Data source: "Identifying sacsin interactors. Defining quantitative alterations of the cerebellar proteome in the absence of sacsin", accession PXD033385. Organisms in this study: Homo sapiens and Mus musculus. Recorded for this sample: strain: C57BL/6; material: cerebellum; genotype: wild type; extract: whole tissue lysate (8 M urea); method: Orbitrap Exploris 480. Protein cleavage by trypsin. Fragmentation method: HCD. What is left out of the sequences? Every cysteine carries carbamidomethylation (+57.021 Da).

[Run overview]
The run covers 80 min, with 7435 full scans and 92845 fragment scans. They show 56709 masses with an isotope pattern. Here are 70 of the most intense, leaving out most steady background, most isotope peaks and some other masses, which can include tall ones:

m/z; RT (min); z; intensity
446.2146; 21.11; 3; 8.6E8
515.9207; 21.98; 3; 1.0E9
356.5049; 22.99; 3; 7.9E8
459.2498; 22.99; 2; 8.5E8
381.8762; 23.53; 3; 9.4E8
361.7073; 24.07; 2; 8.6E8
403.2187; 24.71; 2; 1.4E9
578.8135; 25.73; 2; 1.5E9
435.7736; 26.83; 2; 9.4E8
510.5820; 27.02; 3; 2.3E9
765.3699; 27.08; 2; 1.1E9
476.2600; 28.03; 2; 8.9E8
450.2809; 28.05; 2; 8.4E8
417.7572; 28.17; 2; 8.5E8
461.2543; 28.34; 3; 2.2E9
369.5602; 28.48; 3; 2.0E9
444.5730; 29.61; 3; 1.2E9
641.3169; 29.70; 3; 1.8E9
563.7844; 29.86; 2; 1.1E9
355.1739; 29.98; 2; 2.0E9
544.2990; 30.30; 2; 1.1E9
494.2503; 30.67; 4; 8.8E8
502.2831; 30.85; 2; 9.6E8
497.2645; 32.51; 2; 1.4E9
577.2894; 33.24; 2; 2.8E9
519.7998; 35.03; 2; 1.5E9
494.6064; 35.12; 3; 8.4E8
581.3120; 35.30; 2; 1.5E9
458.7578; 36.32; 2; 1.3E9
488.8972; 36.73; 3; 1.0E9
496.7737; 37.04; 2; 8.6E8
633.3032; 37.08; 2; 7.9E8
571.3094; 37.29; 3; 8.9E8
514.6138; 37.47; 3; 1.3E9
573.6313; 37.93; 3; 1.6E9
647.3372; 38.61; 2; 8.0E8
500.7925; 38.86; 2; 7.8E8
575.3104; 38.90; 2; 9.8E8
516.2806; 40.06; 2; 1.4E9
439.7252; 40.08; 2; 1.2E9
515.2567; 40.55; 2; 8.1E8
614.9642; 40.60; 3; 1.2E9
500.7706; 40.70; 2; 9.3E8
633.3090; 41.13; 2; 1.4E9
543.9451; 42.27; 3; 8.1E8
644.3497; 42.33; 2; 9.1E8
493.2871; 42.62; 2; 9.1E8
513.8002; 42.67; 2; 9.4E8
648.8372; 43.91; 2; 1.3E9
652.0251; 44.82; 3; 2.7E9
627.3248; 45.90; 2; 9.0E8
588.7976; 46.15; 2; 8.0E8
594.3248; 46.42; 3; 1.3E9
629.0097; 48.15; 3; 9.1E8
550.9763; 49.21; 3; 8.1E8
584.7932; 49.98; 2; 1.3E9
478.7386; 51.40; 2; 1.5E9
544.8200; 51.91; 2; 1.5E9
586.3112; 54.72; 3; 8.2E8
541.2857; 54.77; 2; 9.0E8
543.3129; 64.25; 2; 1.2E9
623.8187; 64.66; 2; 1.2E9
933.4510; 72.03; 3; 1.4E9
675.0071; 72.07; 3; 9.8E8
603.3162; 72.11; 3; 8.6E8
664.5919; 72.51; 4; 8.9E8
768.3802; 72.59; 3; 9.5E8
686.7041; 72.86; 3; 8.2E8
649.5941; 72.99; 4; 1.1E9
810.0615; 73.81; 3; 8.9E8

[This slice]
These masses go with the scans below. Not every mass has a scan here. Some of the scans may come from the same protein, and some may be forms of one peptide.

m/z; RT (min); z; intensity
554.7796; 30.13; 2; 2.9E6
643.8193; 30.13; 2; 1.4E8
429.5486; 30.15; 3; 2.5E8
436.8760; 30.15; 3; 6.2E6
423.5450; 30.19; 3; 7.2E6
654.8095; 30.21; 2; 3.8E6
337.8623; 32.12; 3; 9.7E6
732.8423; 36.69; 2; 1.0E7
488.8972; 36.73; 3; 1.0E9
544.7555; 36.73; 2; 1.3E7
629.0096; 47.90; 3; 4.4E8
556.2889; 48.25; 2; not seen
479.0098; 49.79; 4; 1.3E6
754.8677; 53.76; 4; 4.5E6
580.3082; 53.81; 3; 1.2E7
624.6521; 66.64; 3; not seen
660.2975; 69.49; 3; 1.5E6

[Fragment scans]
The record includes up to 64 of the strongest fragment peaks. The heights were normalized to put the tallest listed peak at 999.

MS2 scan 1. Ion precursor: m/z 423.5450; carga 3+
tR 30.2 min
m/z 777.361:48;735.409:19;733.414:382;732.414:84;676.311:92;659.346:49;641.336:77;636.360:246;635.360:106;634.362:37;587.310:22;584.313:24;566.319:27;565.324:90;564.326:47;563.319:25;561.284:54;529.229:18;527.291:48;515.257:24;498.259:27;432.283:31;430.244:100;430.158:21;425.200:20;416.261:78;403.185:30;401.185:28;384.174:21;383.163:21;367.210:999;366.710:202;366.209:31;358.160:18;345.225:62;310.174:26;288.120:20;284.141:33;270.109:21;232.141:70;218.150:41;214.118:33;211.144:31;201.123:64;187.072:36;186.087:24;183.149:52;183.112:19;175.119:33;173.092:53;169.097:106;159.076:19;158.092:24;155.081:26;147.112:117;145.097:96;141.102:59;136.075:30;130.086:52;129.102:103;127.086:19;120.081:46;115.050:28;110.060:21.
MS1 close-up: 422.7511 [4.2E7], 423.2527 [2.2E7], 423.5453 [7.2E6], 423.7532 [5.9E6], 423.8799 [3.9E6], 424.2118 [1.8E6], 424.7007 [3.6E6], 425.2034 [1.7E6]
Candidates:
  VNADEVGGE(-18.01)ALGR (confidence 35%)
  another sequence or form (confidence 65%)
Interpreted peaks:
m/z 777.361:48 ?;735.409:19 ?;733.414:382 ?;732.414:84 ?;676.311:92 ?;659.346:49 ?;641.336:77 y(7);636.360:246 ?;635.360:106 ?;634.362:37 ?;587.310:22 ?;584.313:24 y(6);566.319:27 ?;565.324:90 ?;564.326:47 ?;563.319:25 ?;561.284:54 ?;529.229:18 b(5);527.291:48 y(5);515.257:24 ?;498.259:27 ?;432.283:31 ?;430.244:100 ?;430.158:21 ?;425.200:20 ?;416.261:78 y(4);403.185:30 ?;401.185:28 ?;384.174:21 ?;383.163:21 ?;367.210:999 ?;366.710:202 ?;366.209:31 ?;358.160:18 ?;345.225:62 y(3);310.174:26 ?;288.120:20 ?;284.141:33 ?;270.109:21 ?;232.141:70 y(2);218.150:41 ?;214.118:33 b(2);211.144:31 ?;201.123:64 ?;187.072:36 ?;186.087:24 ?;183.149:52 ?;183.112:19 ?;175.119:33 y(1);173.092:53 ?;169.097:106 ?;159.076:19 ?;158.092:24 y(1)-NH3;155.081:26 ?;147.112:117 ?;145.097:96 ?;141.102:59 ?;136.075:30 ?;130.086:52 ?;129.102:103 ?;127.086:19 ?;120.081:46 ?;115.050:28 ?;110.060:21 ?.

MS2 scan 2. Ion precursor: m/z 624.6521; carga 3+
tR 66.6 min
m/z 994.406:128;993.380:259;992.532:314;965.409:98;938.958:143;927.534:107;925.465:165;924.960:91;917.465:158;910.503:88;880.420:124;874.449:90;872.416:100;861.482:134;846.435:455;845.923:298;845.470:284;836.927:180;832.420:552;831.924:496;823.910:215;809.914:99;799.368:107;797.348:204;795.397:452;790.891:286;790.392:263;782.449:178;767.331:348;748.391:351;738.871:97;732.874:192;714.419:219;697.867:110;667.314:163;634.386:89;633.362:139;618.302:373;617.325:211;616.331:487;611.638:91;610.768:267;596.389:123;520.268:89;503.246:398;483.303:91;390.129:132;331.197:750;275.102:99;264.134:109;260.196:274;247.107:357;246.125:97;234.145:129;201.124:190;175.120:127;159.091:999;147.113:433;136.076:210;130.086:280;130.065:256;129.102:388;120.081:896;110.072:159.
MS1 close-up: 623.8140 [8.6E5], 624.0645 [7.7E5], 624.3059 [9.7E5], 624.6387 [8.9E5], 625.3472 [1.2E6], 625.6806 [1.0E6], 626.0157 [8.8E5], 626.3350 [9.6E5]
Candidates:
  DHATLNDIFMNNVIVR (confidence 90%)
Interpreted peaks:
m/z 994.406:128 ?;993.380:259 ?;992.532:314 y(8);965.409:98 ?;938.958:143 ?;927.534:107 ?;925.465:165 ?;924.960:91 ?;917.465:158 ?;910.503:88 ?;880.420:124 b(8);874.449:90 ?;872.416:100 ?;861.482:134 ?;846.435:455 ?;845.923:298 ?;845.470:284 y(7);836.927:180 ?;832.420:552 ?;831.924:496 ?;823.910:215 ?;809.914:99 ?;799.368:107 ?;797.348:204 ?;795.397:452 ?;790.891:286 b(14)-H2O 2+;790.392:263 ?;782.449:178 ?;767.331:348 b(7);748.391:351 ?;738.871:97 ?;732.874:192 ?;714.419:219 y(6);697.867:110 ?;667.314:163 ?;634.386:89 ?;633.362:139 ?;618.302:373 ?;617.325:211 ?;616.331:487 ?;611.638:91 ?;610.768:267 ?;596.389:123 ?;520.268:89 ?;503.246:398 ?;483.303:91 ?;390.129:132 ?;331.197:750 ?;275.102:99 ?;264.134:109 ?;260.196:274 ?;247.107:357 ?;246.125:97 ?;234.145:129 ?;201.124:190 ?;175.120:127 y(1);159.091:999 ?;147.113:433 ?;136.076:210 ?;130.086:280 ?;130.065:256 ?;129.102:388 ?;120.081:896 immonium F;110.072:159 immonium H.

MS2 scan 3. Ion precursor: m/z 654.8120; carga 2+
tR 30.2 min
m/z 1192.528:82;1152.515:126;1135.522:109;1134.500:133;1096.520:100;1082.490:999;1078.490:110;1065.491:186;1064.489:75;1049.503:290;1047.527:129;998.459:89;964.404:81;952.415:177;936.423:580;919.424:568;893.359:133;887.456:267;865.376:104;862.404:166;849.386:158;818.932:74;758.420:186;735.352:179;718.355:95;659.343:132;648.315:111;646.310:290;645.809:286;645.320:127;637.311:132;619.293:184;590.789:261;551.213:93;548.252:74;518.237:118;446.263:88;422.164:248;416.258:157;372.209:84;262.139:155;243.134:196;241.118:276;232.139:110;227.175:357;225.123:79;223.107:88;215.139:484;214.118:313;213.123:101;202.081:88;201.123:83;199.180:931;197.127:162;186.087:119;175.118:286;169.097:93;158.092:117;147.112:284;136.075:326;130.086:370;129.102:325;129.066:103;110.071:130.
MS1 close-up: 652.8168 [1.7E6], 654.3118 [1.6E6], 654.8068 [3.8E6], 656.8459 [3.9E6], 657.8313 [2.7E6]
Candidates:
  VNADEVGGEALGR + a sodium ion in place of a proton (+21.982 Da) (site open) (confidence 90%)
Interpreted peaks:
m/z 1192.528:82 y(12)-NH3;1152.515:126 ?;1135.522:109 ?;1134.500:133 b(12);1096.520:100 ?;1082.490:999 ?;1078.490:110 y(11)-NH3;1065.491:186 ?;1064.489:75 ?;1049.503:290 ?;1047.527:129 ?;998.459:89 ?;964.404:81 b(10);952.415:177 ?;936.423:580 ?;919.424:568 ?;893.359:133 b(9);887.456:267 y(9);865.376:104 ?;862.404:166 ?;849.386:158 ?;818.932:74 ?;758.420:186 y(8);735.352:179 ?;718.355:95 ?;659.343:132 y(7);648.315:111 ?;646.310:290 precursor-H2O 2+ 13C;645.809:286 precursor-H2O 2+;645.320:127 ?;637.311:132 ?;619.293:184 ?;590.789:261 ?;551.213:93 b(5);548.252:74 y(11) 2+;518.237:118 ?;446.263:88 ?;422.164:248 b(4);416.258:157 y(4);372.209:84 ?;262.139:155 ?;243.134:196 ?;241.118:276 ?;232.139:110 y(2);227.175:357 ?;225.123:79 ?;223.107:88 ?;215.139:484 ?;214.118:313 b(2);213.123:101 ?;202.081:88 ?;201.123:83 ?;199.180:931 ?;197.127:162 ?;186.087:119 ?;175.118:286 y(1);169.097:93 ?;158.092:117 y(1)-NH3;147.112:284 ?;136.075:326 ?;130.086:370 ?;129.102:325 ?;129.066:103 ?;110.071:130 ?.

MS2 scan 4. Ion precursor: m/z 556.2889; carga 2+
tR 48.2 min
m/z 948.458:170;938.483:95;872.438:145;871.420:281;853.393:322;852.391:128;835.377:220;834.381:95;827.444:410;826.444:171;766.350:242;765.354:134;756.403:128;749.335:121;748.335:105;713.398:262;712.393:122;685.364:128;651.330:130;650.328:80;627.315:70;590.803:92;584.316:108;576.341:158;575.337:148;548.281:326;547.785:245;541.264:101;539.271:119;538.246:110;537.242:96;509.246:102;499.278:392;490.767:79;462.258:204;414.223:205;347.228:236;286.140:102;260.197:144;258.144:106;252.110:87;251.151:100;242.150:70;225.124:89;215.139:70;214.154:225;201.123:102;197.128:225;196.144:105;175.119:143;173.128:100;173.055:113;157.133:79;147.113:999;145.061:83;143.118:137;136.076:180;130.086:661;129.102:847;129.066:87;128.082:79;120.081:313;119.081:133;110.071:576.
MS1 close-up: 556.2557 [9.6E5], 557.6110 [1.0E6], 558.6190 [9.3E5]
Candidates:
  DGLNHLDSLK (confidence 99%)
Interpreted peaks:
m/z 948.458:170 b(9)-NH3;938.483:95 ?;872.438:145 ?;871.420:281 ?;853.393:322 ?;852.391:128 b(8);835.377:220 ?;834.381:95 b(8)-H2O;827.444:410 ?;826.444:171 y(7);766.350:242 ?;765.354:134 b(7);756.403:128 ?;749.335:121 ?;748.335:105 b(7)-NH3;713.398:262 ?;712.393:122 y(6);685.364:128 ?;651.330:130 ?;650.328:80 b(6);627.315:70 ?;590.803:92 ?;584.316:108 ?;576.341:158 ?;575.337:148 y(5);548.281:326 precursor-NH3 2+ 13C;547.785:245 precursor-NH3 2+;541.264:101 ?;539.271:119 ?;538.246:110 ?;537.242:96 b(5);509.246:102 a(5);499.278:392 ?;490.767:79 ?;462.258:204 y(4);414.223:205 ?;347.228:236 y(3);286.140:102 b(3);260.197:144 y(2);258.144:106 a(3);252.110:87 ?;251.151:100 ?;242.150:70 ?;225.124:89 ?;215.139:70 ?;214.154:225 ?;201.123:102 ?;197.128:225 ?;196.144:105 ?;175.119:143 ?;173.128:100 ?;173.055:113 b(2);157.133:79 ?;147.113:999 y(1);145.061:83 a(2);143.118:137 ?;136.076:180 ?;130.086:661 y(1)-NH3;129.102:847 y(1)-H2O;129.066:87 ?;128.082:79 ?;120.081:313 ?;119.081:133 ?;110.071:576 immonium H.

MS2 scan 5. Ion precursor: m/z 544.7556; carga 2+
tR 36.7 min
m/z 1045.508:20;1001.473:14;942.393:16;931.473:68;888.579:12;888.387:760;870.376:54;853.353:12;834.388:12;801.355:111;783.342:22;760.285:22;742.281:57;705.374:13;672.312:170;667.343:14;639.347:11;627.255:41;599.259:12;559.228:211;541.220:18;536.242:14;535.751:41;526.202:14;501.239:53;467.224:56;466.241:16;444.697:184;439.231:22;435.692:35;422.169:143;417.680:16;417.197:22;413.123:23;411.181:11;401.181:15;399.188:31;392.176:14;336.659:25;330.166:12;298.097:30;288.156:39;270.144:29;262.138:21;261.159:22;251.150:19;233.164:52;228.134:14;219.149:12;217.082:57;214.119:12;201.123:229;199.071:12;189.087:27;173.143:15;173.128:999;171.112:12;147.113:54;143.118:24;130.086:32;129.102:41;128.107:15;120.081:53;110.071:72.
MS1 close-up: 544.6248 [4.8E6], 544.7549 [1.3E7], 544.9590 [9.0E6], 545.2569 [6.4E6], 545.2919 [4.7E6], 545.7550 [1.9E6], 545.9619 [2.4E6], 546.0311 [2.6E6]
Candidates:
  SLSELHCDK (confidence 99%)
Interpreted peaks:
m/z 1045.508:20 ?;1001.473:14 y(8);942.393:16 b(8);931.473:68 ?;888.579:12 ?;888.387:760 y(7);870.376:54 y(7)-H2O;853.353:12 ?;834.388:12 ?;801.355:111 y(6);783.342:22 y(6)-H2O;760.285:22 ?;742.281:57 ?;705.374:13 ?;672.312:170 y(5);667.343:14 b(6);639.347:11 a(6);627.255:41 ?;599.259:12 ?;559.228:211 y(4);541.220:18 y(4)-H2O;536.242:14 precursor-NH3 2+;535.751:41 precursor-H2O 2+;526.202:14 ?;501.239:53 y(8) 2+;467.224:56 int. SELH;466.241:16 ?;444.697:184 y(7) 2+;439.231:22 ?;435.692:35 y(7)-H2O 2+;422.169:143 y(3);417.680:16 ?;417.197:22 b(4);413.123:23 int. HCD;411.181:11 int. LHC;401.181:15 y(6) 2+;399.188:31 b(4)-H2O;392.176:14 y(6)-H2O 2+;336.659:25 y(5) 2+;330.166:12 int. LSE;298.097:30 int. HC;288.156:39 b(3);270.144:29 b(3)-H2O;262.138:21 y(2);261.159:22 ?;251.150:19 int. LH;233.164:52 ?;228.134:14 ?;219.149:12 ?;217.082:57 int. SE;214.119:12 ?;201.123:229 b(2);199.071:12 int. SE-H2O;189.087:27 int. SE-CO;173.143:15 ?;173.128:999 a(2);171.112:12 ?;147.113:54 y(1);143.118:24 ?;130.086:32 y(1)-NH3;129.102:41 y(1)-H2O;128.107:15 ?;120.081:53 ?;110.071:72 immonium H.

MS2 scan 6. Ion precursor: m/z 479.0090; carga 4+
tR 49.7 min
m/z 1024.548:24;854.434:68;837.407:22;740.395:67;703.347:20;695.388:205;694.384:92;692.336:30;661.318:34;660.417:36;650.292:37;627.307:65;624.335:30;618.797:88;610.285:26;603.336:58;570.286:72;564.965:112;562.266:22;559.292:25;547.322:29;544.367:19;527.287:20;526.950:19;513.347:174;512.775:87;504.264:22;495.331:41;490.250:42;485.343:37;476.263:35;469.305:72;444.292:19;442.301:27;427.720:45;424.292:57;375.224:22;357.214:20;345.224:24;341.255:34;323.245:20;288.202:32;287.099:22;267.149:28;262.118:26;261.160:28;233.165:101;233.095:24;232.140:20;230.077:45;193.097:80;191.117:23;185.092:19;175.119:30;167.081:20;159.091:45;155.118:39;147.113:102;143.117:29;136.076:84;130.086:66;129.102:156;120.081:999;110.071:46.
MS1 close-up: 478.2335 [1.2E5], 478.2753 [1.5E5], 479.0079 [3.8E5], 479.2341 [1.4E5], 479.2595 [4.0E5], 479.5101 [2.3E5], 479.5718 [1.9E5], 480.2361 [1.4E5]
Candidates:
  KVITAFNDGLNHLDS(+27.99)LK (confidence 90%)
Interpreted peaks:
m/z 1024.548:24 y(9);854.434:68 y(7);837.407:22 y(7)-NH3;740.395:67 y(6);703.347:20 ?;695.388:205 ?;694.384:92 ?;692.336:30 y(12)-NH3 2+;661.318:34 ?;660.417:36 b(6);650.292:37 ?;627.307:65 y(11) 2+;624.335:30 ?;618.797:88 y(11)-NH3 2+;610.285:26 ?;603.336:58 y(5);570.286:72 y(10) 2+;564.965:112 ?;562.266:22 ?;559.292:25 ?;547.322:29 ?;544.367:19 ?;527.287:20 ?;526.950:19 ?;513.347:174 b(5);512.775:87 y(9) 2+;504.264:22 y(9)-NH3 2+;495.331:41 b(5)-H2O;490.250:42 y(4);485.343:37 a(5);476.263:35 ?;469.305:72 ?;444.292:19 ?;442.301:27 b(4);427.720:45 y(7) 2+;424.292:57 b(4)-H2O;375.224:22 y(3);357.214:20 y(3)-H2O;345.224:24 ?;341.255:34 b(3);323.245:20 b(3)-H2O;288.202:32 ?;287.099:22 int. NDG;267.149:28 ?;262.118:26 int. FN;261.160:28 ?;233.165:101 ?;233.095:24 ?;232.140:20 ?;230.077:45 int. ND;193.097:80 ?;191.117:23 ?;185.092:19 ?;175.119:30 ?;167.081:20 ?;159.091:45 ?;155.118:39 ?;147.113:102 y(1);143.117:29 ?;136.076:84 ?;130.086:66 y(1)-NH3;129.102:156 y(1)-H2O;120.081:999 immonium F;110.071:46 immonium H.

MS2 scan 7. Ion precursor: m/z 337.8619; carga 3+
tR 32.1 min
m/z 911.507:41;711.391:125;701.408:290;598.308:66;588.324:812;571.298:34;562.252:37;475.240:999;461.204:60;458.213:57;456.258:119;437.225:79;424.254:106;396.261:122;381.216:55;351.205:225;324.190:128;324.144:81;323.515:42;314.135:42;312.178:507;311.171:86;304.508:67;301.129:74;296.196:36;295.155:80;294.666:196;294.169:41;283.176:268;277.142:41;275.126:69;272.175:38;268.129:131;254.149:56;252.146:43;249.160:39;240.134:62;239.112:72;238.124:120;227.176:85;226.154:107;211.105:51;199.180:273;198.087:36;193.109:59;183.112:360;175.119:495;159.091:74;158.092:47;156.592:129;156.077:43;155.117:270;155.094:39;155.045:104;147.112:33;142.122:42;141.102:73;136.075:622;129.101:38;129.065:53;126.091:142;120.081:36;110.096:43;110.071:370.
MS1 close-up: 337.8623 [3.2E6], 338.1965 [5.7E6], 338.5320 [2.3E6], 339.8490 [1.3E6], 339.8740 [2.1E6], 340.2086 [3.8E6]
Candidates:
  GAS(-18.01)LLLYHR (confidence 85%)
  another sequence or form (confidence 15%)
Interpreted peaks:
m/z 911.507:41 ?;711.391:125 ?;701.408:290 y(5);598.308:66 ?;588.324:812 y(4);571.298:34 y(4)-NH3;562.252:37 ?;475.240:999 y(3);461.204:60 ?;458.213:57 y(3)-NH3;456.258:119 ?;437.225:79 ?;424.254:106 b(5);396.261:122 a(5);381.216:55 ?;351.205:225 y(5) 2+;324.190:128 ?;324.144:81 ?;323.515:42 ?;314.135:42 ?;312.178:507 y(2);311.171:86 b(4);304.508:67 ?;301.129:74 int. YH;296.196:36 int. S(-18.01)LL;295.155:80 ?;294.666:196 y(4) 2+;294.169:41 y(2)-H2O;283.176:268 a(4);277.142:41 ?;275.126:69 ?;272.175:38 ?;268.129:131 ?;254.149:56 int. AS(-18.01)L;252.146:43 ?;249.160:39 ?;240.134:62 ?;239.112:72 ?;238.124:120 y(3) 2+;227.176:85 int. LL;226.154:107 ?;211.105:51 ?;199.180:273 int. LL-CO;198.087:36 b(3);193.109:59 ?;183.112:360 int. S(-18.01)L;175.119:495 y(1);159.091:74 ?;158.092:47 y(1)-NH3;156.592:129 y(2) 2+;156.077:43 ?;155.117:270 int. S(-18.01)L-CO;155.094:39 ?;155.045:104 ?;147.112:33 ?;142.122:42 ?;141.102:73 ?;136.075:622 immonium Y;129.101:38 ?;129.065:53 b(2);126.091:142 ?;120.081:36 ?;110.096:43 ?;110.071:370 immonium H.

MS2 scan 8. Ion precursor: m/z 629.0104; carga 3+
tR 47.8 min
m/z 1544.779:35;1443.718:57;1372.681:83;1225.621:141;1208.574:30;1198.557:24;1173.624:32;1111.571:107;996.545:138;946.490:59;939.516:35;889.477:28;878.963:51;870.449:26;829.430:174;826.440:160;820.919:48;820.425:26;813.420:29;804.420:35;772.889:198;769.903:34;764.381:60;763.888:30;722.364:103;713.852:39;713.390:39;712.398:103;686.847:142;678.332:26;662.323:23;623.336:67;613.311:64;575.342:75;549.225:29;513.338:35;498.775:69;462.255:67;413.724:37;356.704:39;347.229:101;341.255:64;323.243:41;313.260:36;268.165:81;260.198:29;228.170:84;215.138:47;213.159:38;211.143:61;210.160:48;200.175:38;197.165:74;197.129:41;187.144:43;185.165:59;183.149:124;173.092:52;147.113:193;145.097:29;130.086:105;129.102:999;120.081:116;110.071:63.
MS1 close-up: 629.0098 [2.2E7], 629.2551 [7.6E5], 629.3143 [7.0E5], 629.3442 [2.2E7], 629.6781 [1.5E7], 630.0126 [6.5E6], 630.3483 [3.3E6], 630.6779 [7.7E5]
Relative to scan 6, this peptide measures about 28.00 Da lighter. Recurring here: that scan's b(3), b(5) and y(1). Shifted by that mass: that scan's y(3) to 347.229, y(4) to 462.255, y(5) to 575.342, y(6) to 712.398, y(7) to 826.440.
Candidates:
  KVITAFNDGLNHLDSLK (confidence 99%)
Interpreted peaks:
m/z 1544.779:35 y(14);1443.718:57 y(13);1372.681:83 y(12);1225.621:141 y(11);1208.574:30 ?;1198.557:24 ?;1173.624:32 b(11);1111.571:107 y(10);996.545:138 y(9);946.490:59 b(9);939.516:35 y(8);889.477:28 b(8);878.963:51 y(16) 2+;870.449:26 y(16)-NH3 2+;829.430:174 y(15) 2+;826.440:160 y(7);820.919:48 y(15)-NH3 2+;820.425:26 y(15)-H2O 2+;813.420:29 b(15) 2+;804.420:35 b(15)-H2O 2+;772.889:198 y(14) 2+;769.903:34 b(14) 2+;764.381:60 y(14)-NH3 2+;763.888:30 y(14)-H2O 2+;722.364:103 y(13) 2+;713.852:39 y(13)-NH3 2+;713.390:39 ?;712.398:103 y(6);686.847:142 y(12) 2+;678.332:26 y(12)-NH3 2+;662.323:23 ?;623.336:67 precursor-NH3 3+;613.311:64 y(11) 2+;575.342:75 y(5);549.225:29 ?;513.338:35 b(5);498.775:69 y(9) 2+;462.255:67 y(4);413.724:37 y(7) 2+;356.704:39 y(6) 2+;347.229:101 y(3);341.255:64 b(3);323.243:41 b(3)-H2O;313.260:36 a(3);268.165:81 ?;260.198:29 y(2);228.170:84 b(2);215.138:47 int. IT;213.159:38 int. VI;211.143:61 b(2)-NH3;210.160:48 b(2)-H2O;200.175:38 a(2);197.165:74 ?;197.129:41 int. IT-H2O;187.144:43 int. IT-CO;185.165:59 int. VI-CO;183.149:124 ?;173.092:52 int. TA;147.113:193 y(1);145.097:29 int. TA-CO;130.086:105 y(1)-NH3;129.102:999 y(1)-H2O;120.081:116 immonium F;110.071:63 immonium H.

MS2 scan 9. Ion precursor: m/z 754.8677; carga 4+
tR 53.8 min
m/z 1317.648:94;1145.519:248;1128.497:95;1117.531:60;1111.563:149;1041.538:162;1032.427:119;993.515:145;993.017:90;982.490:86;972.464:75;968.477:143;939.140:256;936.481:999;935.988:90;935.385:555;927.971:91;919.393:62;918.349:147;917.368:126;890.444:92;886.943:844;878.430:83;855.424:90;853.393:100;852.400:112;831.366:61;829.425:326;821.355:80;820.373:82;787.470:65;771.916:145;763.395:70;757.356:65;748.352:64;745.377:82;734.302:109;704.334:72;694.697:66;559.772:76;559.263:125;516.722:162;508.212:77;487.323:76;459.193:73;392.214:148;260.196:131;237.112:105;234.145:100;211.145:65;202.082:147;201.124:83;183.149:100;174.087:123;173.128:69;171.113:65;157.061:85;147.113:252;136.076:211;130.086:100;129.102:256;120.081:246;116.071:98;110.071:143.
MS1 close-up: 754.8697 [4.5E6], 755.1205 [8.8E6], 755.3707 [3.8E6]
Candidates:
  NSFERGEDPLVDDQNERDINSVAGVLK (confidence 90%)
Interpreted peaks:
m/z 1317.648:94 ?;1145.519:248 b(10);1128.497:95 b(10)-NH3;1117.531:60 a(10);1111.563:149 ?;1041.538:162 y(19) 2+;1032.427:119 b(9);993.515:145 y(18) 2+ 13C;993.017:90 y(18) 2+;982.490:86 ?;972.464:75 ?;968.477:143 ?;939.140:256 y(25) 3+;936.481:999 y(17) 2+;935.988:90 ?;935.385:555 b(8);927.971:91 y(17)-NH3 2+;919.393:62 ?;918.349:147 b(8)-NH3;917.368:126 b(8)-H2O;890.444:92 ?;886.943:844 y(16) 2+;878.430:83 y(16)-NH3 2+;855.424:90 ?;853.393:100 ?;852.400:112 ?;831.366:61 ?;829.425:326 y(15) 2+;821.355:80 ?;820.373:82 ?;787.470:65 y(8);771.916:145 y(14) 2+;763.395:70 y(14)-NH3 2+;757.356:65 ?;748.352:64 ?;745.377:82 ?;734.302:109 ?;704.334:72 ?;694.697:66 y(19) 3+;559.772:76 ?;559.263:125 ?;516.722:162 b(9) 2+;508.212:77 b(9)-NH3 2+;487.323:76 y(5);459.193:73 b(8)-H2O 2+;392.214:148 ?;260.196:131 y(2);237.112:105 ?;234.145:100 ?;211.145:65 int. PL;202.082:147 b(2);201.124:83 ?;183.149:100 int. PL-CO;174.087:123 a(2);173.128:69 ?;171.113:65 int. VA;157.061:85 ?;147.113:252 y(1);136.076:211 ?;130.086:100 y(1)-NH3;129.102:256 y(1)-H2O;120.081:246 immonium F;116.071:98 ?;110.071:143 ?.

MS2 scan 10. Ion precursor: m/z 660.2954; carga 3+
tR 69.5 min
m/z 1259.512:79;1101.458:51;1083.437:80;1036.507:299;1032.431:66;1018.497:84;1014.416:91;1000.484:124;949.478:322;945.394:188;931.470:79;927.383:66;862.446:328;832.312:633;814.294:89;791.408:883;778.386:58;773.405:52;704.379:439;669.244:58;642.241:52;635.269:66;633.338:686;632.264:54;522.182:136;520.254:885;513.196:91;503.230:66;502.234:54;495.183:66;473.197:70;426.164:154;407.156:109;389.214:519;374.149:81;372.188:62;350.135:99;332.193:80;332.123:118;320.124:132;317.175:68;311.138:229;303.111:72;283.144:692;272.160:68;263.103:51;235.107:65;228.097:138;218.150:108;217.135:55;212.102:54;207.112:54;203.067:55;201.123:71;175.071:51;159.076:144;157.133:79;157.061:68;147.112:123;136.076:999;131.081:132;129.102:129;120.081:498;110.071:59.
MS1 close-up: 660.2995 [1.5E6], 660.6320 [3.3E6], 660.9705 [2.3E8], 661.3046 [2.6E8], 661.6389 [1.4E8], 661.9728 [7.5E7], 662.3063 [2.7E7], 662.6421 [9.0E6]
Candidates:
  YFDSFGDLSS(-18.01)ASAIM(+15.99)GNAK (confidence 50%)
  YFDSFGDLSSAS(-18.01)AIM(+15.99)GNAK (confidence 25%)
  YFDSFGDLS(-18.01)SASAIM(+15.99)GNAK (confidence 15%)
Interpreted peaks for the leading candidate:
m/z 1259.512:79 b(12);1101.458:51 b(10);1083.437:80 b(10)-H2O;1036.507:299 ?;1032.431:66 b(9);1018.497:84 ?;1014.416:91 b(9)-H2O;1000.484:124 ?;949.478:322 ?;945.394:188 b(8);931.470:79 ?;927.383:66 b(8)-H2O;862.446:328 ?;832.312:633 b(7);814.294:89 b(7)-H2O;791.408:883 ?;778.386:58 ?;773.405:52 ?;704.379:439 ?;669.244:58 ?;642.241:52 ?;635.269:66 ?;633.338:686 ?;632.264:54 ?;522.182:136 ?;520.254:885 ?;513.196:91 b(4);503.230:66 ?;502.234:54 ?;495.183:66 b(4)-H2O;473.197:70 ?;426.164:154 b(3);407.156:109 int. DSFG;389.214:519 y(4);374.149:81 ?;372.188:62 y(4)-NH3;350.135:99 int. FDS;332.193:80 y(3);332.123:118 int. FDS-H2O;320.124:132 int. FGD;317.175:68 ?;311.138:229 b(2);303.111:72 ?;283.144:692 a(2);272.160:68 int. SAI;263.103:51 int. FD;235.107:65 int. SF;228.097:138 int. SS(-18.01)A;218.150:108 y(2);217.135:55 ?;212.102:54 ?;207.112:54 int. SF-CO;203.067:55 int. DS;201.123:71 y(2)-NH3;175.071:51 int. DS-CO;159.076:144 int. AS;157.133:79 ?;157.061:68 int. SS(-18.01);147.112:123 y(1);136.076:999 immonium Y;131.081:132 int. AS-CO;129.102:129 y(1)-H2O;120.081:498 immonium F;110.071:59 ?.

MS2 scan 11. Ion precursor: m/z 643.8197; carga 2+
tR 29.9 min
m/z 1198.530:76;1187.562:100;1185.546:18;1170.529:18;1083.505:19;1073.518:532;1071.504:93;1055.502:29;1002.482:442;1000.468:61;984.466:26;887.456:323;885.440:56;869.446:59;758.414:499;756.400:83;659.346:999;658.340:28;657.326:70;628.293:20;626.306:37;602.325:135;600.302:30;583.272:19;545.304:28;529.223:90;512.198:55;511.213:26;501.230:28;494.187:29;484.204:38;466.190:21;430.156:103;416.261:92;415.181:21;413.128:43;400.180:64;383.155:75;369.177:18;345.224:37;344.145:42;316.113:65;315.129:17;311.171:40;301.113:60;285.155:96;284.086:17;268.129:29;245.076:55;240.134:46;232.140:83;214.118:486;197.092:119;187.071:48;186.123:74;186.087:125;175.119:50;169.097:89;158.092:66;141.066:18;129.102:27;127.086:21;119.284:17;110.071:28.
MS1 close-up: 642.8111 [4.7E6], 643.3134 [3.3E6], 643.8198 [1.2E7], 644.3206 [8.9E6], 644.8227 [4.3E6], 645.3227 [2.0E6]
Compared with scan 3, the neutral mass is about 21.98 Da lighter. The peaks in common include that scan's b(2), y(1), y(2), y(4), y(7), y(8) and y(9). Shifted by that mass: that scan's b(4) to 400.180, b(5) to 529.223.
Candidates:
  VNADEVGGEALGR (confidence 99%)
Interpreted peaks:
m/z 1198.530:76 ?;1187.562:100 y(12);1185.546:18 ?;1170.529:18 y(12)-NH3;1083.505:19 ?;1073.518:532 y(11);1071.504:93 ?;1055.502:29 b(11);1002.482:442 y(10);1000.468:61 ?;984.466:26 y(10)-H2O;887.456:323 y(9);885.440:56 ?;869.446:59 y(9)-H2O;758.414:499 y(8);756.400:83 ?;659.346:999 y(7);658.340:28 ?;657.326:70 ?;628.293:20 b(6);626.306:37 ?;602.325:135 y(6);600.302:30 ?;583.272:19 ?;545.304:28 y(5);529.223:90 b(5);512.198:55 b(5)-NH3;511.213:26 b(5)-H2O;501.230:28 a(5);494.187:29 ?;484.204:38 ?;466.190:21 ?;430.156:103 int. NADE;416.261:92 y(4);415.181:21 int. ADEV;413.128:43 ?;400.180:64 b(4);383.155:75 b(4)-NH3;369.177:18 ?;345.224:37 y(3);344.145:42 int. DEV;316.113:65 int. ADE;315.129:17 int. GGEA;311.171:40 ?;301.113:60 int. NAD;285.155:96 b(3);284.086:17 ?;268.129:29 b(3)-NH3;245.076:55 int. DE;240.134:46 ?;232.140:83 y(2);214.118:486 b(2);197.092:119 b(2)-NH3;187.071:48 int. AD;186.123:74 a(2);186.087:125 int. NA;175.119:50 y(1);169.097:89 ?;158.092:66 y(1)-NH3;141.066:18 ?;129.102:27 ?;127.086:21 ?;119.284:17 ?;110.071:28 ?.

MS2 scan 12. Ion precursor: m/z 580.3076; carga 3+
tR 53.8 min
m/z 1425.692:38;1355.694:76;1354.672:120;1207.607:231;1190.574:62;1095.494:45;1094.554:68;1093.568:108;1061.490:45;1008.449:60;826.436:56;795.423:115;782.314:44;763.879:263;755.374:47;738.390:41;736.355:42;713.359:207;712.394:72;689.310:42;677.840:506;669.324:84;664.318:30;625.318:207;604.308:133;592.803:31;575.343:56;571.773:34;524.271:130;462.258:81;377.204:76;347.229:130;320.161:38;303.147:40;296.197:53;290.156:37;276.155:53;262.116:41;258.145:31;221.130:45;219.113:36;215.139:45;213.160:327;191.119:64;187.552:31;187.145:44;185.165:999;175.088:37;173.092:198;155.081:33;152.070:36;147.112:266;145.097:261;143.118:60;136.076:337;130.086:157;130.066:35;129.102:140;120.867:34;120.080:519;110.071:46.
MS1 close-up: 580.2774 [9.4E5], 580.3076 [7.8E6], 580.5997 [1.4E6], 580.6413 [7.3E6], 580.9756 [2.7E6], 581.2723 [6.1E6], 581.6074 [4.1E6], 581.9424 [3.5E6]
Against scan 8, the neutral mass is about 146.11 Da lighter. Shared peaks include scan 8's y(1), y(3), y(4), y(5), y(6) and y(7).
Candidates:
  VITAFND(-18.01)GLNHLDSLK (confidence 85%)
  another sequence or form (confidence 15%)
Interpreted peaks:
m/z 1425.692:38 y(13);1355.694:76 ?;1354.672:120 y(12);1207.607:231 y(11);1190.574:62 y(11)-NH3;1095.494:45 ?;1094.554:68 ?;1093.568:108 y(10);1061.490:45 ?;1008.449:60 ?;826.436:56 y(7);795.423:115 ?;782.314:44 ?;763.879:263 y(14) 2+;755.374:47 y(14)-NH3 2+;738.390:41 ?;736.355:42 ?;713.359:207 y(13) 2+;712.394:72 y(6);689.310:42 ?;677.840:506 y(12) 2+;669.324:84 y(12)-NH3 2+;664.318:30 ?;625.318:207 ?;604.308:133 y(11) 2+;592.803:31 ?;575.343:56 y(5);571.773:34 ?;524.271:130 ?;462.258:81 y(4);377.204:76 ?;347.229:130 y(3);320.161:38 int. TAF;303.147:40 ?;296.197:53 b(3)-H2O;290.156:37 ?;276.155:53 ?;262.116:41 int. FN;258.145:31 ?;221.130:45 ?;219.113:36 int. AF;215.139:45 int. IT;213.160:327 b(2);191.119:64 int. AF-CO;187.552:31 ?;187.145:44 int. IT-CO;185.165:999 a(2);175.088:37 ?;173.092:198 int. TA;155.081:33 int. TA-H2O;152.070:36 ?;147.112:266 y(1);145.097:261 int. TA-CO;143.118:60 ?;136.076:337 ?;130.086:157 y(1)-NH3;130.066:35 ?;129.102:140 y(1)-H2O;120.867:34 ?;120.080:519 immonium F;110.071:46 immonium H.

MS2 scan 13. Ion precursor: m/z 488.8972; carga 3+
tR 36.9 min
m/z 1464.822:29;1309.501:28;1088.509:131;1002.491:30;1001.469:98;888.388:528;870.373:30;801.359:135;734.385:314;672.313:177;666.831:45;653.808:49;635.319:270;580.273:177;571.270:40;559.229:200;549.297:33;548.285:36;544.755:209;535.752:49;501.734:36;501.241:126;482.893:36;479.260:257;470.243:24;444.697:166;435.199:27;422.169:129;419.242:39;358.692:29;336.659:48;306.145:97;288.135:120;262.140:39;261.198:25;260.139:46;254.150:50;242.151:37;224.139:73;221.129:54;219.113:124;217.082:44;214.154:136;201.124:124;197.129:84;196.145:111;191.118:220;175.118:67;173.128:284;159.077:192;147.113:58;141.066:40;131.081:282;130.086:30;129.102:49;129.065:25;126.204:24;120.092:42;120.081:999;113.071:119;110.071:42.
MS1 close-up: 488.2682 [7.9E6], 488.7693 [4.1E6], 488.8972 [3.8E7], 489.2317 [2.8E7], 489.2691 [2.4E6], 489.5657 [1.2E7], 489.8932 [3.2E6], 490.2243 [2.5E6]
Against scan 5, the neutral mass is about 376.17 Da heavier. The two peak together, so the shorter may have broken off the longer in the ion source. The peaks in common include that scan's y(4), y(5), y(5) 2+, y(6), y(7), y(7) 2+, y(8) and y(8) 2+.
Candidates:
  GTFASLSELHCDK (confidence 99%)
Interpreted peaks:
m/z 1464.822:29 ?;1309.501:28 ?;1088.509:131 y(9);1002.491:30 ?;1001.469:98 y(8);888.388:528 y(7);870.373:30 y(7)-H2O;801.359:135 y(6);734.385:314 ?;672.313:177 y(5);666.831:45 ?;653.808:49 y(11) 2+;635.319:270 ?;580.273:177 y(10) 2+;571.270:40 y(10)-H2O 2+;559.229:200 y(4);549.297:33 ?;548.285:36 ?;544.755:209 y(9) 2+;535.752:49 y(9)-H2O 2+;501.734:36 ?;501.241:126 y(8) 2+;482.893:36 precursor-H2O 3+;479.260:257 ?;470.243:24 ?;444.697:166 y(7) 2+;435.199:27 ?;422.169:129 y(3);419.242:39 ?;358.692:29 ?;336.659:48 y(5) 2+;306.145:97 b(3);288.135:120 b(3)-H2O;262.140:39 y(2);261.198:25 ?;260.139:46 ?;254.150:50 ?;242.151:37 ?;224.139:73 ?;221.129:54 ?;219.113:124 int. FA;217.082:44 int. SE;214.154:136 ?;201.124:124 int. SL;197.129:84 ?;196.145:111 ?;191.118:220 int. FA-CO;175.118:67 ?;173.128:284 int. SL-CO;159.077:192 b(2);147.113:58 y(1);141.066:40 b(2)-H2O;131.081:282 a(2);130.086:30 y(1)-NH3;129.102:49 y(1)-H2O;129.065:25 ?;126.204:24 ?;120.092:42 ?;120.081:999 immonium F;113.071:119 ?;110.071:42 immonium H.

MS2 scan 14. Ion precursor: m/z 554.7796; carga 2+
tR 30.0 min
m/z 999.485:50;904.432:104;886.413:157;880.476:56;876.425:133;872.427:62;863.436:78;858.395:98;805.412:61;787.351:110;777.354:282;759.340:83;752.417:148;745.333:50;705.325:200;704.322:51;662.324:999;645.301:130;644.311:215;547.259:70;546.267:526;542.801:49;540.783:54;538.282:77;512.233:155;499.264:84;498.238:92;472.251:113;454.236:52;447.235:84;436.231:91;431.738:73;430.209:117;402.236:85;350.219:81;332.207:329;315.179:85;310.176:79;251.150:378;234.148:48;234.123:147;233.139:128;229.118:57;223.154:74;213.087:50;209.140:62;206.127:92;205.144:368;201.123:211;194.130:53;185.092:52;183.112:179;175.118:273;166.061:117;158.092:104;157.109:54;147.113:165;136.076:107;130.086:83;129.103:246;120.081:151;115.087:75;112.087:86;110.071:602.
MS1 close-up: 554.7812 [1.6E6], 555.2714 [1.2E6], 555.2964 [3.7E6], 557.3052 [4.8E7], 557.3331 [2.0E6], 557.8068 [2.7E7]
Candidates:
  LHVD(-18.01)PENFR (confidence 70%)
  another sequence or form (confidence 30%)
Interpreted peaks:
m/z 999.485:50 ?;904.432:104 ?;886.413:157 ?;880.476:56 ?;876.425:133 ?;872.427:62 ?;863.436:78 ?;858.395:98 ?;805.412:61 ?;787.351:110 ?;777.354:282 ?;759.340:83 y(6);752.417:148 ?;745.333:50 ?;705.325:200 ?;704.322:51 ?;662.324:999 y(5);645.301:130 y(5)-NH3;644.311:215 y(5)-H2O;547.259:70 y(4)-H2O;546.267:526 precursor-NH3 2+;542.801:49 ?;540.783:54 ?;538.282:77 ?;512.233:155 ?;499.264:84 ?;498.238:92 y(8) 2+;472.251:113 ?;454.236:52 ?;447.235:84 b(4);436.231:91 y(3);431.738:73 ?;430.209:117 ?;402.236:85 ?;350.219:81 b(3);332.207:329 b(3)-H2O;315.179:85 ?;310.176:79 ?;251.150:378 b(2);234.148:48 ?;234.123:147 ?;233.139:128 b(2)-H2O;229.118:57 ?;223.154:74 a(2);213.087:50 ?;209.140:62 ?;206.127:92 ?;205.144:368 ?;201.123:211 ?;194.130:53 ?;185.092:52 ?;183.112:179 ?;175.118:273 y(1);166.061:117 ?;158.092:104 y(1)-NH3;157.109:54 y(1)-H2O;147.113:165 ?;136.076:107 ?;130.086:83 ?;129.103:246 ?;120.081:151 immonium F;115.087:75 ?;112.087:86 immonium R-NH3;110.071:602 immonium H.

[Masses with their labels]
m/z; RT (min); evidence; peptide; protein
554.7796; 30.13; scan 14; LHVD(-18.01)PENFR (uncertain); Hbb-b1 (or a close relative), if the peptide is right
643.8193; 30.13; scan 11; VNADEVGGEALGR; a variant or close relative of Hbb-b1
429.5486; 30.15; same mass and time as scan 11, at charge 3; VNADEVGGEALGR; a variant or close relative of Hbb-b1
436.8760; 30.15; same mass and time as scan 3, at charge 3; VNADEVGGEALGR + a sodium ion in place of a proton (+21.982 Da) (site open); a variant or close relative of Hbb-b1
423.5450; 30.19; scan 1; VNADEVGGE(-18.01)ALGR (only a guess); a variant or close relative of Hbb-b1, if the peptide is right
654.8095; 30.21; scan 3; VNADEVGGEALGR plus a sodium ion in place of a proton (+21.982 Da), site not determined; a variant or close relative of Hbb-b1
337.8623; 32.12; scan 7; GAS(-18.01)LLLYHR; Srgap3 (or a close relative)
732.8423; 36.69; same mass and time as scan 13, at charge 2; GTFASLSELHCDK; Hbb-b1 (or a close relative)
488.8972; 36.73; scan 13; GTFASLSELHCDK; Hbb-b1 (or a close relative)
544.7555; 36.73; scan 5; SLSELHCDK; Hbb-b1 (or a close relative)
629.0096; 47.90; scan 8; KVITAFNDGLNHLDSLK; Hbb-b1 (or a close relative)
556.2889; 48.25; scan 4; DGLNHLDSLK; Hbb-b1 (or a close relative)
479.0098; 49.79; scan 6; KVITAFNDGLNHLDS(+27.99)LK; Hbb-b1 (or a close relative)
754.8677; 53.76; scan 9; NSFERGEDPLVDDQNERDINSVAGVLK; Srgap3
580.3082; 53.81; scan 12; VITAFND(-18.01)GLNHLDSLK; Hbb-b1 (or a close relative)
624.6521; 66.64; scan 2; DHATLNDIFMNNVIVR; Srgap3
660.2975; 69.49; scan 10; YFDSFGDLSS(-18.01)ASAIM(+15.99)GNAK (site uncertain); Hbb-b1 (or a close relative)

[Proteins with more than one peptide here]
- Scans 2, 7 and 9: 3 peptides of SLIT-ROBO Rho GTPase-activating protein 3 (Srgap3, Q812A2). These scans cover residues 112-127, 555-581 and 768-776 of its 1099 residues. 1 of the peptides could also come from a close relative.
- Scans 3, 4, 5, 6, 8, 10, 11, 12 and 13: 7 peptides of Hemoglobin subunit beta-1 (Hbb-b1, P02088) or of its close relatives. Scans 1 and 14 may belong here too.